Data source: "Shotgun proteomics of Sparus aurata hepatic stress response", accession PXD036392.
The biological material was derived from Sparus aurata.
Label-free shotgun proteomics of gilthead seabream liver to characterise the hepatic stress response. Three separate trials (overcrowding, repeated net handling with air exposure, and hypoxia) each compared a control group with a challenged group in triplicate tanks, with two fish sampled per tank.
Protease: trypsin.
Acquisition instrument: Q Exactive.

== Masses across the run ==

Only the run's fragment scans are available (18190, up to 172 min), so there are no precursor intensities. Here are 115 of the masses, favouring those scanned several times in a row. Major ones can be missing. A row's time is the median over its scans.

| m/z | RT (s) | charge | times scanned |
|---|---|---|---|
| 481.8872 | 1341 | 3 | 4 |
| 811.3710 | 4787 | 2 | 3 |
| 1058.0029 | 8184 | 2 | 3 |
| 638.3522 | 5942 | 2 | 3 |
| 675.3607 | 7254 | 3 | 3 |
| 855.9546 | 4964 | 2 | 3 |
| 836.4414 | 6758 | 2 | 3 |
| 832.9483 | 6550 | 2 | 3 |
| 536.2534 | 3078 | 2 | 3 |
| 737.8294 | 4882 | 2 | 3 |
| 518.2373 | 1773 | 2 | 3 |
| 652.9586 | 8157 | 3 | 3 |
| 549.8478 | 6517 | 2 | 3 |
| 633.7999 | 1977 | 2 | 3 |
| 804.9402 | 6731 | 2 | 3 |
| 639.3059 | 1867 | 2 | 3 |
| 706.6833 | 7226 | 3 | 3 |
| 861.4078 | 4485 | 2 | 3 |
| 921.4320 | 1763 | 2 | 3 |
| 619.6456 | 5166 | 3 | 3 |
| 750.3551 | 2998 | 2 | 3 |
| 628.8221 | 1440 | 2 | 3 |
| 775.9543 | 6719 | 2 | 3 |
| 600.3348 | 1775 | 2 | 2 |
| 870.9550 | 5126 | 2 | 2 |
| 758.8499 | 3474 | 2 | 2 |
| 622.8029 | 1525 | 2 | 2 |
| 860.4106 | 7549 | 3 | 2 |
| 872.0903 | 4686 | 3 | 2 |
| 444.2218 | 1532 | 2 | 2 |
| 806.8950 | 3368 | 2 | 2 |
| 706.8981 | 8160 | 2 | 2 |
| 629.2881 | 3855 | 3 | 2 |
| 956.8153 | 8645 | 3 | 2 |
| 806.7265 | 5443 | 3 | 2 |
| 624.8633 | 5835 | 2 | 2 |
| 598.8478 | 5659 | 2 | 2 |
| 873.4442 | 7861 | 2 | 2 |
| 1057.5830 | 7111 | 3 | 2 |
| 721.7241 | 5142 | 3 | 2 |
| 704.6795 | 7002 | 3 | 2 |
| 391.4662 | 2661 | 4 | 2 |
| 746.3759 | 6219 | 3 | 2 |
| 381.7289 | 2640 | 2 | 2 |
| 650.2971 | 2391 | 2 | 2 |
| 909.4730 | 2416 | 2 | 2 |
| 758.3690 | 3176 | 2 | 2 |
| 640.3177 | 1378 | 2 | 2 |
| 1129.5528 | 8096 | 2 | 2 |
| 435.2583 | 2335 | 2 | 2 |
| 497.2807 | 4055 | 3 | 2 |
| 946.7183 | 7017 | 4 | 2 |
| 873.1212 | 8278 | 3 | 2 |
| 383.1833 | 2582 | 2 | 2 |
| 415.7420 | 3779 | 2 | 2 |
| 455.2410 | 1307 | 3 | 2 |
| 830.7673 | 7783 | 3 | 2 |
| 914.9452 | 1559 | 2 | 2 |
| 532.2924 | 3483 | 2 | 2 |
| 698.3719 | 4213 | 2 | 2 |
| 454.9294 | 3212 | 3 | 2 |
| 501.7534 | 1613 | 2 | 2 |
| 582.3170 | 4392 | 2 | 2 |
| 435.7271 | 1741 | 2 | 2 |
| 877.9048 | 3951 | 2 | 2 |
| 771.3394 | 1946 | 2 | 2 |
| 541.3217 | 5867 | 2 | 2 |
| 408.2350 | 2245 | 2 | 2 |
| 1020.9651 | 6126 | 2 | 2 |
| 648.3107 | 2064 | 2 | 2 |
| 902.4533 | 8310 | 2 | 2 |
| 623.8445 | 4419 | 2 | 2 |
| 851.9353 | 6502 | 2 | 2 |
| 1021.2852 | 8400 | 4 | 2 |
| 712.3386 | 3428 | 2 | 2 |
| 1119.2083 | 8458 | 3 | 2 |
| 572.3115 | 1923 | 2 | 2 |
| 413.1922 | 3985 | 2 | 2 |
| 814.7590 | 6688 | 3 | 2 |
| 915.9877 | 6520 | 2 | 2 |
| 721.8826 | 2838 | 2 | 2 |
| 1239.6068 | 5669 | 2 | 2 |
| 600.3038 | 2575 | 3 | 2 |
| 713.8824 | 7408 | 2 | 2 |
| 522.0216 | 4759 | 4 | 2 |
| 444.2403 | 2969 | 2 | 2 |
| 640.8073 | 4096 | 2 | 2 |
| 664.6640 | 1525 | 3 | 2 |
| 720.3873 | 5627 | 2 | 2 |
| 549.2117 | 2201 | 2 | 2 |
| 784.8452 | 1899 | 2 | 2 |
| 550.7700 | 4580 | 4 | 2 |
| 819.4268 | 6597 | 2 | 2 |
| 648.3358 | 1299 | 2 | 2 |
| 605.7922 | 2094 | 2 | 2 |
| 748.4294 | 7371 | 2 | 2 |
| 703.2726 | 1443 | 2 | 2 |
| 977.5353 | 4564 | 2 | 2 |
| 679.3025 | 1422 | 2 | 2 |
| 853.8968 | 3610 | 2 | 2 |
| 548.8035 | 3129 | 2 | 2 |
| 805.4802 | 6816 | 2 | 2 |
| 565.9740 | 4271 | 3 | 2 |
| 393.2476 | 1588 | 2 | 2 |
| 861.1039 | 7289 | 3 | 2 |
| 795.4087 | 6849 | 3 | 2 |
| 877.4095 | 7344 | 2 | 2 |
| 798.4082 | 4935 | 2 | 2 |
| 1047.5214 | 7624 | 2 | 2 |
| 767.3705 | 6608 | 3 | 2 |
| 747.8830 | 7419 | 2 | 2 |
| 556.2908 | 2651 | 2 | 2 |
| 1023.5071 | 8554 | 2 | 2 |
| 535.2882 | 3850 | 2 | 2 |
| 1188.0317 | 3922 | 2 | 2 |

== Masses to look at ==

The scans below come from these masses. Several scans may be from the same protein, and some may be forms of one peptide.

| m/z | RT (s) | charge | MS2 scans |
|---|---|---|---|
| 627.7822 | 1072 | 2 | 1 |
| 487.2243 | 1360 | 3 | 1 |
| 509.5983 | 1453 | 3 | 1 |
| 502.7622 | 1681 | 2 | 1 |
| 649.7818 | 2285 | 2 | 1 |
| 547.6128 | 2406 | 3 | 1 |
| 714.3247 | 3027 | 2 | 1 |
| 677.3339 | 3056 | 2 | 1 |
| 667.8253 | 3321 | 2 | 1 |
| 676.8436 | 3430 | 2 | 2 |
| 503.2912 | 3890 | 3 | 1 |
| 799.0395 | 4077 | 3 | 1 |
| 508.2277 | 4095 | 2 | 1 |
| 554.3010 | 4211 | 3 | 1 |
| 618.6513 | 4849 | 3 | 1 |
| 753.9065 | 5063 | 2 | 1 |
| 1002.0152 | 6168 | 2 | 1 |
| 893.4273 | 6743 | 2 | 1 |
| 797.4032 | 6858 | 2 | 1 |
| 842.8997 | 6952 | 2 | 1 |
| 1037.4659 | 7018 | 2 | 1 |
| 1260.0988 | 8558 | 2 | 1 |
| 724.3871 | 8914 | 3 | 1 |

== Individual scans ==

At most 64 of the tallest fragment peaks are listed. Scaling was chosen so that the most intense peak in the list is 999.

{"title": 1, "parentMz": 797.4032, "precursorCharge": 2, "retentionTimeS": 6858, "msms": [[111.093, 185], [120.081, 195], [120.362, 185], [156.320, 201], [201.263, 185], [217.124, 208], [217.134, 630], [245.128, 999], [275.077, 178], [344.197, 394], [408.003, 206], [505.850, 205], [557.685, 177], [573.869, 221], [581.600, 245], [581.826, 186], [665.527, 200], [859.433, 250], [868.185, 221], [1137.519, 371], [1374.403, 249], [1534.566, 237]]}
Explained peaks: immonium F 120.08, a2 217.13, b2 245.13, b3 344.20, y7 859.43, y9 1137.52
Likeliest peptide: PFVIYDGSIYTYR
P(correct): 0.85
Other possibilities: other, 0.15

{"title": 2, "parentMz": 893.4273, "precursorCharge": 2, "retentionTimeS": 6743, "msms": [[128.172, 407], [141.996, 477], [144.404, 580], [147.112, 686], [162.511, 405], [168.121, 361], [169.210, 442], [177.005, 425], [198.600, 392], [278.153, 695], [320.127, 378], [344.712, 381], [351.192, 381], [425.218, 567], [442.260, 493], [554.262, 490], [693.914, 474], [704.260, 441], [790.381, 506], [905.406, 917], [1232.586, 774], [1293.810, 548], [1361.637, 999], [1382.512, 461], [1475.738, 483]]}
Explained peaks: y1 147.11, y2 278.15, y3 425.22, y4 554.26, b7 790.38, b8 905.41, b11 1232.59, b12 1361.64
Likeliest peptide: VRGQAYDDLVDEFMK
P(correct): 0.90

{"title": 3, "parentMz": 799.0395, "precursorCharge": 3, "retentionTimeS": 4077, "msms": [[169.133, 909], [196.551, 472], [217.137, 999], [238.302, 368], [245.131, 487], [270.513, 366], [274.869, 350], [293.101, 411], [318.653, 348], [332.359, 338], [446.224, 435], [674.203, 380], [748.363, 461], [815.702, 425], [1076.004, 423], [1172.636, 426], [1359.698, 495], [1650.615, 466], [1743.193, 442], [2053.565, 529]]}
Explained peaks: a2 217.14, b2 245.13, y4 446.22, y13++ 748.36, y18++ 1076.00
Likeliest peptide: IMEYAYEHNMATLRPEPSDK
P(correct): 0.60
Other possibilities: other, 0.40

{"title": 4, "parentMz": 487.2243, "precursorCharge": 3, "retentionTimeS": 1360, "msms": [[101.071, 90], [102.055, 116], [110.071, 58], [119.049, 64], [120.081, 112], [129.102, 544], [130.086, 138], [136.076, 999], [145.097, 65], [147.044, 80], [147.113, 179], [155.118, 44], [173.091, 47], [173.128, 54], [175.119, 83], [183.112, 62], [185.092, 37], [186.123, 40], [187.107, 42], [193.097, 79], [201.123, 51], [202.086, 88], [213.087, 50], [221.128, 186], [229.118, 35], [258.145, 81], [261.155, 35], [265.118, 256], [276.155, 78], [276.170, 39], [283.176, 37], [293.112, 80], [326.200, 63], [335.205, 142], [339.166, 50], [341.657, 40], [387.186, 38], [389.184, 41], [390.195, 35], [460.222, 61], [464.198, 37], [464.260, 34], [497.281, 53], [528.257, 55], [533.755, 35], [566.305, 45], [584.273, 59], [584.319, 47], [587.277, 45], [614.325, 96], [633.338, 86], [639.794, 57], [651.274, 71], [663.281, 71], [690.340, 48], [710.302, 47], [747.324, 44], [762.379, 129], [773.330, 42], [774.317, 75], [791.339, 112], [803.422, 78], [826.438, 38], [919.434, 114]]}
Explained peaks: immonium Q 101.07, immonium E 102.06, immonium F 120.08, y1-H2O 129.10, y1-NH3 130.09, immonium Y 136.08, y1 147.11, y2-H2O 258.15, a2 265.12, y2 276.16, internal FK 276.17, b2 293.11, y3-H2O 387.19, y7++ 460.22, y8++ 533.76, y9++ 584.27, y10-H2O++ 639.79, y5 663.28, y6-H2O 773.33, y6-NH3 774.32, y6 791.34, y7 919.43
Likeliest peptide: YETFKQEEEEK
P(correct): 0.99

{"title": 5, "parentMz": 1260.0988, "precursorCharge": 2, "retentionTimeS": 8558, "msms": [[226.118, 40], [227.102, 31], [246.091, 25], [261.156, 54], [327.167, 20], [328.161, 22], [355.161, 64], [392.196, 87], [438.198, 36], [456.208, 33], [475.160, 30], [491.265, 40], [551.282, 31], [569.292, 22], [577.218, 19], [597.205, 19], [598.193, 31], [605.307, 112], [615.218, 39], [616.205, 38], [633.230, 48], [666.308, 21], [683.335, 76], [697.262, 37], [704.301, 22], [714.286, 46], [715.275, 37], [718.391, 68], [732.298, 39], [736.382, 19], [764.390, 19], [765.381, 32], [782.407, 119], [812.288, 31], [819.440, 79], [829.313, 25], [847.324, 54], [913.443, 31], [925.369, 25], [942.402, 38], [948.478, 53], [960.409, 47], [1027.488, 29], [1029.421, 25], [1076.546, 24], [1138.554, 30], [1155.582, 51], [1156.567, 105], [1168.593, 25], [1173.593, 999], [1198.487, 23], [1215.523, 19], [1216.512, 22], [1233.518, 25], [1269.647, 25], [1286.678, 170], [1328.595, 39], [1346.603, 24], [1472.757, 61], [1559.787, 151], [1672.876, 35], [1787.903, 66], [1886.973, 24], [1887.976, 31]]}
Explained peaks: internal PQ 226.12, internal MN 246.09, y2 261.16, internal PQE 355.16, y3 392.20, internal PQET 456.21, y4 491.27, internal PQETL 569.29, y5 605.31, b7-H2O 615.22, b7-NH3 616.21, b7 633.23, internal PQETLN 683.34, a8 704.30, b8-H2O 714.29, b8-NH3 715.28, y6 718.39, b8 732.30, y7 819.44, b9-H2O 829.31, b9 847.32, b10-H2O 942.40, y8 948.48, b10 960.41, b11-H2O 1029.42, y9 1076.55, y10-H2O 1155.58, y10-NH3 1156.57, y10 1173.59, b12 1233.52, y11-NH3 1269.65, y11 1286.68, b13-H2O 1328.60, b13 1346.60, y12 1472.76, y13 1559.79, y14 1672.88, y15 1787.90, y16 1886.97, y16 M+1 1887.98
Likeliest peptide: GTGGMNDVDISWIPQETLNVMNK
P(correct): 0.99

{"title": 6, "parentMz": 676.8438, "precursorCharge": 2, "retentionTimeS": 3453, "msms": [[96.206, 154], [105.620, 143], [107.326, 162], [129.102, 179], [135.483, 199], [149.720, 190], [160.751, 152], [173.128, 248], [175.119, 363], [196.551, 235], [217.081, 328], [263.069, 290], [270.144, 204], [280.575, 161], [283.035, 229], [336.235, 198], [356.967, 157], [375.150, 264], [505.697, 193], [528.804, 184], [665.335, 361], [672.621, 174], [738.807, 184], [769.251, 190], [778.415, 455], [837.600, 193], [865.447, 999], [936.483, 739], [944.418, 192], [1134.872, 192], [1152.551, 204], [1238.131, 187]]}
Explained peaks: a2 173.13, y1 175.12, internal SE 217.08, b3-H2O 270.14, internal SSEA 375.15, y5 665.34, y6 778.42, y7 865.45, y8 936.48, y10 1152.55
Likeliest peptide: LSSEASLNNYVR
P(correct): 0.99

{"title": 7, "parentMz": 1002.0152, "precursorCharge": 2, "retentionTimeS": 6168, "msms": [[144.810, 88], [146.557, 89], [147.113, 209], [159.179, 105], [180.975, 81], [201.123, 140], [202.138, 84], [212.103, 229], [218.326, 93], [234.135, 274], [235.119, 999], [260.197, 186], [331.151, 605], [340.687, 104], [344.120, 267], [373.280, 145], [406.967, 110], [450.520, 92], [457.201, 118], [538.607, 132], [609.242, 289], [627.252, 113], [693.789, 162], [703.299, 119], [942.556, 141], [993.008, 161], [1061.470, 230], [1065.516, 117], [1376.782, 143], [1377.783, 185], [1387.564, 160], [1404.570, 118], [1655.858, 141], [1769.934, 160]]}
Explained peaks: y1 147.11, internal PN 212.10, b2 235.12, y2 260.20, b3-H2O 331.15, internal NND 344.12, y3 373.28, internal INND 457.20, b5-H2O 609.24, b5 627.25, b12-H2O++ 693.79, y8 942.56, precursor-H2O++ 993.01, b9 1061.47, y12 1376.78, y12 M+1 1377.78, b12-NH3 1387.56, b12 1404.57
Likeliest peptide: HPNYN(+0.98)GYTINNDILLIK
P(correct): 0.90

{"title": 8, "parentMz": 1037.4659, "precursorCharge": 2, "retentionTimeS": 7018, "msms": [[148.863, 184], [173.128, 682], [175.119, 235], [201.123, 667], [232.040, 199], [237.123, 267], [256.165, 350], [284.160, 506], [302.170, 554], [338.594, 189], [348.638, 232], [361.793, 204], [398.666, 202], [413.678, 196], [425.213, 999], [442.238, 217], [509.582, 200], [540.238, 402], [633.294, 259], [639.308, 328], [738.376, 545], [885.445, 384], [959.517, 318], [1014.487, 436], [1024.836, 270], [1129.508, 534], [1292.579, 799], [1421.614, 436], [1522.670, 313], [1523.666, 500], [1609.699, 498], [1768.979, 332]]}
Explained peaks: a2 173.13, y1 175.12, b2 201.12, b3-H2O 284.16, b3 302.17, y3 425.21, y4 540.24, y5 639.31, y6 738.38, y7 885.45, y8 1014.49, y9 1129.51, y10 1292.58, y11 1421.61, y12 1522.67, y12 M+1 1523.67, y13 1609.70
Likeliest peptide: SLTYSTEYDEFVVDSYR
P(correct): 0.99

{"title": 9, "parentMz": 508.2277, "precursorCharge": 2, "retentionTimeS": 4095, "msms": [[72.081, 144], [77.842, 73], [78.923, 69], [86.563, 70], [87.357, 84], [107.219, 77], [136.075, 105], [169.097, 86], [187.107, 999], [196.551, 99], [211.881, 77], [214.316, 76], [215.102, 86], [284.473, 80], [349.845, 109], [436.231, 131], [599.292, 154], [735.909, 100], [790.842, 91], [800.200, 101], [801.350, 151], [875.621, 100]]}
Explained peaks: immonium V 72.08, immonium Y 136.08, a2 187.11, b2 215.10, y3 436.23, y4 599.29, y6 801.35
Likeliest peptide: DVSDYFNR
P(correct): 0.90

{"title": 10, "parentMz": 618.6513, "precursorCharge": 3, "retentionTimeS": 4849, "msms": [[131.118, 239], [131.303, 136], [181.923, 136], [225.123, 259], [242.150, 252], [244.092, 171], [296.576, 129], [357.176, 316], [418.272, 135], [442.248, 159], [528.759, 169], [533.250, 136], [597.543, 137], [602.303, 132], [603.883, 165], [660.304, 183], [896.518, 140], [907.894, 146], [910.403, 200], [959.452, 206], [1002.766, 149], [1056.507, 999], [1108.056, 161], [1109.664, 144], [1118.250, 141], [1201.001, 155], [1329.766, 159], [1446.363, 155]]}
Explained peaks: b2-NH3 225.12, b2 242.15, internal LEN 357.18, y9++ 528.76, y5 660.30, y8 959.45, y9 1056.51
Likeliest peptide: IQLENVTPGLEHNFDK
P(correct): 0.90

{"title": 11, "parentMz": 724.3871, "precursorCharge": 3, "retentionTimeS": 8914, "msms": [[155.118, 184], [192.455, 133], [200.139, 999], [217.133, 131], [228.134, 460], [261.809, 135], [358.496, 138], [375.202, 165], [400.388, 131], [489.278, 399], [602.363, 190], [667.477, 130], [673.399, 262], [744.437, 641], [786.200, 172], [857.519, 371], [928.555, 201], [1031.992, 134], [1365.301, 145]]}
Explained peaks: a2 200.14, b2 228.13, b3 375.20, y5 489.28, y6 602.36, y7 673.40, y8 744.44, y9 857.52, y10 928.56
Likeliest peptide: NIFYSPFSVSTALAALSVGAR
P(correct): 0.90

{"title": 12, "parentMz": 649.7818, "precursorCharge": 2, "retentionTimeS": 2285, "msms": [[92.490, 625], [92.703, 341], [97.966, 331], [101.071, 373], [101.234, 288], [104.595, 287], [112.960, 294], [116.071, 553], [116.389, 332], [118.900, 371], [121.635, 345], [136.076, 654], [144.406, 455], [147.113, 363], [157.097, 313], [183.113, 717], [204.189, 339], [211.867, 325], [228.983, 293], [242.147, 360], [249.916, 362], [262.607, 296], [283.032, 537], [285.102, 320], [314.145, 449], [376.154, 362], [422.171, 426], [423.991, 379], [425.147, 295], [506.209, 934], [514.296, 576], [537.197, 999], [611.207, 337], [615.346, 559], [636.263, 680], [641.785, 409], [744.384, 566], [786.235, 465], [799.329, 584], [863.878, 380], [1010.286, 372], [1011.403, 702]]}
Explained peaks: immonium Y 136.08, y1 147.11, b2-H2O 183.11, y3 422.17, y8++ 506.21, y4 537.20, y5 636.26, y6 799.33, y8 1011.40
Likeliest peptide: LSSPDYVDC(+57.02)DK
P(correct): 0.99

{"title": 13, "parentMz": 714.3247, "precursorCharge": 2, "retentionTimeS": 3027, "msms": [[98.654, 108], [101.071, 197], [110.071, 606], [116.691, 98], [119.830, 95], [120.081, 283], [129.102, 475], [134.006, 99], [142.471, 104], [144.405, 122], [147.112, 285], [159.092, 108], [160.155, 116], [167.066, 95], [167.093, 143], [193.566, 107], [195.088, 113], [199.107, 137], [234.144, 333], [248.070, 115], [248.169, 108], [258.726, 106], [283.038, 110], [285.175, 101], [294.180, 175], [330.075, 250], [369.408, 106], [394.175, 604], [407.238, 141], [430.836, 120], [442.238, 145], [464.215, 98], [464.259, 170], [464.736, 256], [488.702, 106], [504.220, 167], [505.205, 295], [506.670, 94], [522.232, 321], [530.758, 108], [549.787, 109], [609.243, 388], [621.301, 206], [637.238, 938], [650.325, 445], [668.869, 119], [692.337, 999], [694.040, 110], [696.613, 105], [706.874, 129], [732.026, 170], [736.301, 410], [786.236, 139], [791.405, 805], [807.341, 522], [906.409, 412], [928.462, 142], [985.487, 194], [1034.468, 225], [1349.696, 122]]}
Explained peaks: immonium Q 101.07, immonium H 110.07, y1-H2O 129.10, y1 147.11, internal GH-CO 167.09, internal GH 195.09, y2 234.14, internal C(+57.02)S 248.07, b3 330.08, y3 394.18, internal IGHV 407.24, y8++ 464.74, y4-H2O 504.22, y4-NH3 505.21, y4 522.23, y10++ 549.79, a6 609.24, y5 621.30, b6 637.24, y6 692.34, b7 736.30, y7 791.41, b8 807.34, b9 906.41, y8 928.46, y9 985.49, b10 1034.47
Likeliest peptide: C(+39.99)GEIGHVAVQC(+57.02)SK
P(correct): 0.70
Other possibilities: other, 0.30

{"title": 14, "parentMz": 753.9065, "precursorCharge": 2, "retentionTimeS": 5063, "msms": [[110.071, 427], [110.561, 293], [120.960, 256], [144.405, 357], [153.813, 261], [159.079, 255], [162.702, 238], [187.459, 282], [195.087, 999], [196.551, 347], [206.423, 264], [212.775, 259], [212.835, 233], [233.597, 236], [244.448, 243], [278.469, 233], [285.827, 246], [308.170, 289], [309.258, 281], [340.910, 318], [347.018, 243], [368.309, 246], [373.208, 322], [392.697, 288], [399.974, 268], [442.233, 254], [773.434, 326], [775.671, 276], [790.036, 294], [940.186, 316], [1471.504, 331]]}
Explained peaks: immonium H 110.07, b2 195.09, b3 308.17, y3 373.21
Likeliest peptide: GHIATLLQNWPEK
P(correct): 0.90

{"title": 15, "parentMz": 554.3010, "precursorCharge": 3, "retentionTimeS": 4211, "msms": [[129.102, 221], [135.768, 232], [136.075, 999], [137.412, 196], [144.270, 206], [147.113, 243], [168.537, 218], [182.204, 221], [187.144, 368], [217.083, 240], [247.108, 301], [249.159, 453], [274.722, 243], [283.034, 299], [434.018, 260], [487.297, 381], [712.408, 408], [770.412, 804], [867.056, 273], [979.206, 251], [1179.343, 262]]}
Explained peaks: no assignments
Likeliest peptide: no reliable match

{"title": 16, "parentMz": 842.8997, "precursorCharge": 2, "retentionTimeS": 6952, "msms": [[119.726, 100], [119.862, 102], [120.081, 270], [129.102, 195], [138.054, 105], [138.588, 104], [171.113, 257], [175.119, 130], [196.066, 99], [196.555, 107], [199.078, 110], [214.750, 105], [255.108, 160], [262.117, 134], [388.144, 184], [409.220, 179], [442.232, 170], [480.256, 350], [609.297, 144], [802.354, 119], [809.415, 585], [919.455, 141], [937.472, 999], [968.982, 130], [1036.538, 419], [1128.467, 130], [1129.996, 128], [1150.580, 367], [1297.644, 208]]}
Explained peaks: immonium F 120.08, y1 175.12, b3-H2O 255.11, internal FN 262.12, b4 388.14, y3 409.22, y4 480.26, y5 609.30, y7 809.42, y8-H2O 919.46, y8 937.47, y9 1036.54, y10 1150.58, y11 1297.64
Likeliest peptide: GSQDFNVQSLEASFR
P(correct): 0.99

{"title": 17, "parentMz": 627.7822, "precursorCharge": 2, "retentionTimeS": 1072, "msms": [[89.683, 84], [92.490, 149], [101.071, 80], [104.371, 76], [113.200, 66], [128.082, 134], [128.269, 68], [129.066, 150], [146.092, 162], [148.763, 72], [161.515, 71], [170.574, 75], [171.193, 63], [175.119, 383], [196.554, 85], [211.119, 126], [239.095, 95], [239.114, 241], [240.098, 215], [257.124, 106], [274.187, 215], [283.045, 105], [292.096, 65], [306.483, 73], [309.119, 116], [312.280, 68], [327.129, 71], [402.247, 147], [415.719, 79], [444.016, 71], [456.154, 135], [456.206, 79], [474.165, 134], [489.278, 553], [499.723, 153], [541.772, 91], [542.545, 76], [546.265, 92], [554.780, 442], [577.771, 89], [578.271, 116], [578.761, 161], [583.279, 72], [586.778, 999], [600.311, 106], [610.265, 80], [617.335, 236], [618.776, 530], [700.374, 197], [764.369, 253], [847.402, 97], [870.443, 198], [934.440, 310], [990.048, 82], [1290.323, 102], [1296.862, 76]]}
Explained peaks: a1 101.07, y1 175.12, b2-H2O 239.11, b2-NH3 240.10, b2 257.12, y2 274.19, b3-NH3 327.13, y3 402.25, y7++ 456.21, b4-NH3 474.17, y4 489.28, y8++ 499.72, y5-NH3 600.31, y5 617.34, precursor-H2O++ 618.78, y6-CH4SO 700.37, y6 764.37, y7-CH4SO 847.40, y8-CH4SO 934.44
Likeliest peptide: QQSM(+15.99)M(+15.99)QSQVR
P(correct): 0.99

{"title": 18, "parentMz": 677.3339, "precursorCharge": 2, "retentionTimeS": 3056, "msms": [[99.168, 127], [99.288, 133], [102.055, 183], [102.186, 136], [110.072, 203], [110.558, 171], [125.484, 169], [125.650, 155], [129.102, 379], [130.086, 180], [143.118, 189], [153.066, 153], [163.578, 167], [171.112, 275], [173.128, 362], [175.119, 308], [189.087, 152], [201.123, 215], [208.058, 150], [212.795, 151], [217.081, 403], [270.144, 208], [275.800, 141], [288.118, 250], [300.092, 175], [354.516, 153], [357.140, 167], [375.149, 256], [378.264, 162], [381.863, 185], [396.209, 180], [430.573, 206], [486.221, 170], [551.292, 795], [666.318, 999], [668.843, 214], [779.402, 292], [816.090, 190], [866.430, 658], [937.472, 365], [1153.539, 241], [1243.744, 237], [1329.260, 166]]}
Compared with scan 6, this peptide measures about 0.98 Da heavier. The peaks in common include that scan's y1. Moved by the same mass: that scan's y5 to 666.32, y6 to 779.40, y7 to 866.43, y8 to 937.47, y10 to 1153.54.
Explained peaks: immonium E 102.06, a2 173.13, y1 175.12, internal SE-CO 189.09, b2 201.12, internal SE 217.08, b3-H2O 270.14, internal SEA 288.12, internal SSEA 375.15, y4 551.29, y5 666.32, y6 779.40, y7 866.43, y8 937.47, y10 1153.54
Likeliest peptide: LSSEASLN(+0.98)NYVR
P(correct): 0.98

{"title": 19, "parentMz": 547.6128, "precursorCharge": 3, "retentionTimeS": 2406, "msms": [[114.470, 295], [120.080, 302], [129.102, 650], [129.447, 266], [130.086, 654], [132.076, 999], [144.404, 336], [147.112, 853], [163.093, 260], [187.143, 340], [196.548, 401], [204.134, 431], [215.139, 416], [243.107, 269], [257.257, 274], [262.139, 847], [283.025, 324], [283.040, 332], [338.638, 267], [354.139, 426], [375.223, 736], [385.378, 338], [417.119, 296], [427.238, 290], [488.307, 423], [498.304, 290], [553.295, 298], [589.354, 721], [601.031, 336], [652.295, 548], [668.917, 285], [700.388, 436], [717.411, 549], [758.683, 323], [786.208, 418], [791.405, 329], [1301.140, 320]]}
Explained peaks: y1-H2O 129.10, y1-NH3 130.09, y1 147.11, b2 243.11, y2 262.14, internal SEH 354.14, y3 375.22, y4 488.31, y5 589.35, y6-NH3 700.39, y6 717.41
Likeliest peptide: NQSEHTQVQTLLDK
P(correct): 0.99

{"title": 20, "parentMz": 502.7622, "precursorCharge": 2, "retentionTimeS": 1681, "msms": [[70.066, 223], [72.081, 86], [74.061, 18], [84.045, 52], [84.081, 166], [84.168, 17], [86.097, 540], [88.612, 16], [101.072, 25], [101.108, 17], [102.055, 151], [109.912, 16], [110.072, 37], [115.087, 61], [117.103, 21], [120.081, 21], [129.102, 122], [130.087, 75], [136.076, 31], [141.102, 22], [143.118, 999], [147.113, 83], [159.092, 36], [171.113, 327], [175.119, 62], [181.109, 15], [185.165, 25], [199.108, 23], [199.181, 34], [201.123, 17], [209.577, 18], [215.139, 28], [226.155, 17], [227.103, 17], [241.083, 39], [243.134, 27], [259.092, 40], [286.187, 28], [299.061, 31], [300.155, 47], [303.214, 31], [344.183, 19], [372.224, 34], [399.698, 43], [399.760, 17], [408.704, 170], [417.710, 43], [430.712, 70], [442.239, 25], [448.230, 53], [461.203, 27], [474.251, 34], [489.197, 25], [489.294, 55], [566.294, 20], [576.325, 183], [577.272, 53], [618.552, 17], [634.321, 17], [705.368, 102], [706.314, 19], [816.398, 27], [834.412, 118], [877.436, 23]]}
Explained peaks: immonium E-H2O 84.05, immonium K-NH3 84.08, immonium L/I 86.10, immonium K 101.11, immonium E 102.06, y1-H2O 129.10, y1-NH3 130.09, a2 143.12, y1 147.11, immonium W 159.09, b2 171.11, internal LE-CO 215.14, internal EE-H2O 241.08, internal LE 243.13, internal EE 259.09, y2-NH3 286.19, b3 300.16, y2 303.21, y5-H2O++ 344.18, y6-H2O++ 408.70, y6++ 417.71, y7++ 474.25, y3 489.29, y4 576.33, y5 705.37, y6-H2O 816.40, y6 834.41
Likeliest peptide: GLEESWRK
P(correct): 0.99

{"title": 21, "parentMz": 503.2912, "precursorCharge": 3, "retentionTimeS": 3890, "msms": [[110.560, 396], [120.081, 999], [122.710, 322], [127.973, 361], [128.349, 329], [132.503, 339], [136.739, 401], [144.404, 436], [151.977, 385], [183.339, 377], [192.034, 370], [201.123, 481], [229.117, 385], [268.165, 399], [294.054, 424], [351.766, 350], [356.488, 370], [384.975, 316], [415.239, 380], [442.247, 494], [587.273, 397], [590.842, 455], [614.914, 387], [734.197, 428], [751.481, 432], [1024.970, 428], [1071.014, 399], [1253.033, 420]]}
Explained peaks: a2 201.12, b2 229.12, y11++ 590.84, y7 751.48
Likeliest peptide: IDVASDRPVPAVLR
P(correct): 0.60
Other possibilities: other, 0.40

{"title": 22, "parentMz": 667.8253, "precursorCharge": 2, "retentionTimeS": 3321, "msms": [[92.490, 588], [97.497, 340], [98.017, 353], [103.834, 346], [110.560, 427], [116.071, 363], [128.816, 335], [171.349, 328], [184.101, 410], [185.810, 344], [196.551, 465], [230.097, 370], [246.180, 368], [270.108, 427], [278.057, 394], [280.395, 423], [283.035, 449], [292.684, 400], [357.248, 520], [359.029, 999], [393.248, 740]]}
Explained peaks: no assignments
Likeliest peptide: no confident match

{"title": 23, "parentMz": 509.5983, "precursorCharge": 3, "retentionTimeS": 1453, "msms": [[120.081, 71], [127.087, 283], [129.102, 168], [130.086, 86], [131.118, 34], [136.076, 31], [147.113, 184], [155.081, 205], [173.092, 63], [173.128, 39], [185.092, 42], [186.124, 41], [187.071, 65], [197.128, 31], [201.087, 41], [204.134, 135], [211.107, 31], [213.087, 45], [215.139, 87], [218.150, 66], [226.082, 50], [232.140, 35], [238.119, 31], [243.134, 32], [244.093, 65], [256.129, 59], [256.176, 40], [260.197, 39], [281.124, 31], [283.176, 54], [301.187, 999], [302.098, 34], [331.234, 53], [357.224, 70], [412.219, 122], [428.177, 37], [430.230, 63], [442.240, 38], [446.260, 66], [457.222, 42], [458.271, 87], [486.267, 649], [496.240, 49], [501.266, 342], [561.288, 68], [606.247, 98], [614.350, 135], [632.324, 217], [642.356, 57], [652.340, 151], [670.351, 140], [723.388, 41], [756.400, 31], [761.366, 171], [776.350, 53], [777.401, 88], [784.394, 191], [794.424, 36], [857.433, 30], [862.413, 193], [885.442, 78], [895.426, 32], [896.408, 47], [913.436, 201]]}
Explained peaks: b2-NH3++ 120.08, y1-H2O 129.10, y1-NH3 130.09, y1 147.11, internal AE-CO 173.09, internal PS 185.09, y2-H2O 186.12, internal AE 201.09, y2 204.13, internal EI-CO 215.14, internal NE-H2O 226.08, internal EI 243.13, internal NE 244.09, b2 256.18, y3-H2O 283.18, y3 301.19, b3 357.22, y4-H2O 412.22, internal EPSN 428.18, y4 430.23, b8++ 457.22, a4 458.27, b4 486.27, y5 501.27, y6 614.35, a6 642.36, b6-H2O 652.34, b6 670.35, a7 756.40, b7 784.39, y8 857.43, a8 885.44, b8-H2O 895.43, b8-NH3 896.41, b8 913.44
Likeliest peptide: RVTEPSNEIAEPGK
P(correct): 0.99
Probably mixed in: GPTEADDLAK (2+), giving b2 155.08, y2 218.15, b3 256.13, y3 331.23, y4 446.26, y5 561.29, y6 632.32, y7 761.37, y8 862.41

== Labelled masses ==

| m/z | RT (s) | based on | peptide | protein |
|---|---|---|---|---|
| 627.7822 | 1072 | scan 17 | QQSM(+15.99)M(+15.99)QSQVR | LASP1 |
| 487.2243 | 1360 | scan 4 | YETFKQEEEEK | UCHL3 |
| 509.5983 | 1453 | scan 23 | RVTEPSNEIAEPGK | tgm2l |
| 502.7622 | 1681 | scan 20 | GLEESWRK | AGXT |
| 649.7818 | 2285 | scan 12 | LSSPDYVDC(+57.02)DK | 6-phosphofructo-2-kinase/fructose-2, 6-bisphosphatase (Q9YGX7) |
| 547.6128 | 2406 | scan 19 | NQSEHTQVQTLLDK | SLC27A6 |
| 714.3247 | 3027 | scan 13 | C(+39.99)GEIGHVAVQC(+57.02)SK (uncertain) | ZCCHC13, if the peptide is right |
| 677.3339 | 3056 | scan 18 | LSSEASLN(+0.98)NYVR | CELA1 |
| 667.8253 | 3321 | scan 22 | not assigned | - |
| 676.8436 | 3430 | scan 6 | LSSEASLNNYVR | CELA1 |
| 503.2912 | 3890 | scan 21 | IDVASDRPVPAVLR (uncertain) | SLC27A6, if the peptide is right |
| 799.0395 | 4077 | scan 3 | IMEYAYEHNMATLRPEPSDK (uncertain) | ME1, if the peptide is right |
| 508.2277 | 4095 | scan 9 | DVSDYFNR | 6-phosphofructo-2-kinase/fructose-2, 6-bisphosphatase (Q9YGX7) |
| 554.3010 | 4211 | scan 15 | not assigned | - |
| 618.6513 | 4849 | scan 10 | IQLENVTPGLEHNFDK | Metalloendopeptidase (A0A671X9Q6) |
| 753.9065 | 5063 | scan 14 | GHIATLLQNWPEK | ME1 |
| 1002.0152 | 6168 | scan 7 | HPNYN(+0.98)GYTINNDILLIK | CTRB2 |
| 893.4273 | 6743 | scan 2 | VRGQAYDDLVDEFMK | ME1 |
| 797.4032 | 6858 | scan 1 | PFVIYDGSIYTYR | SLC27A6 |
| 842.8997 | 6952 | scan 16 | GSQDFNVQSLEASFR | Translocon-associated protein subunit alpha (A0A671U6G3) |
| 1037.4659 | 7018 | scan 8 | SLTYSTEYDEFVVDSYR | ME1 |
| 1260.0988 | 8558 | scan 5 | GTGGMNDVDISWIPQETLNVMNK | Translocon-associated protein subunit alpha (A0A671U6G3) |
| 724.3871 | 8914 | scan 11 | NIFYSPFSVSTALAALSVGAR | Thyroxine-binding globulin (A0A671VW10) |

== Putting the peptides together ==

- Scans 1 and 19: 2 peptides of long-chain-fatty-acid--CoA ligase (SLC27A6, A0A671W167). These scans cover residues 86-98 and 203-216 of its 639 residues. Scan 21 may belong here too.
- Scans 2, 8 and 14: 3 peptides of Malic enzyme (ME1, A0A671WEK4). These scans cover residues 158-170, 243-257 and 567-583 of its 596 residues. Scan 3 may belong here too.
- Scans 5 and 16: 2 peptides of Translocon-associated protein subunit alpha (LOC115583375, A0A671U6G3). These scans cover residues 113-127 and 246-268 of its 287 residues.
- Scans 9 and 12: 2 peptides of 6-phosphofructo-2-kinase/fructose-2, 6-bisphosphatase (Q9YGX7). These scans cover residues 114-121 and 175-185 of its 470 residues.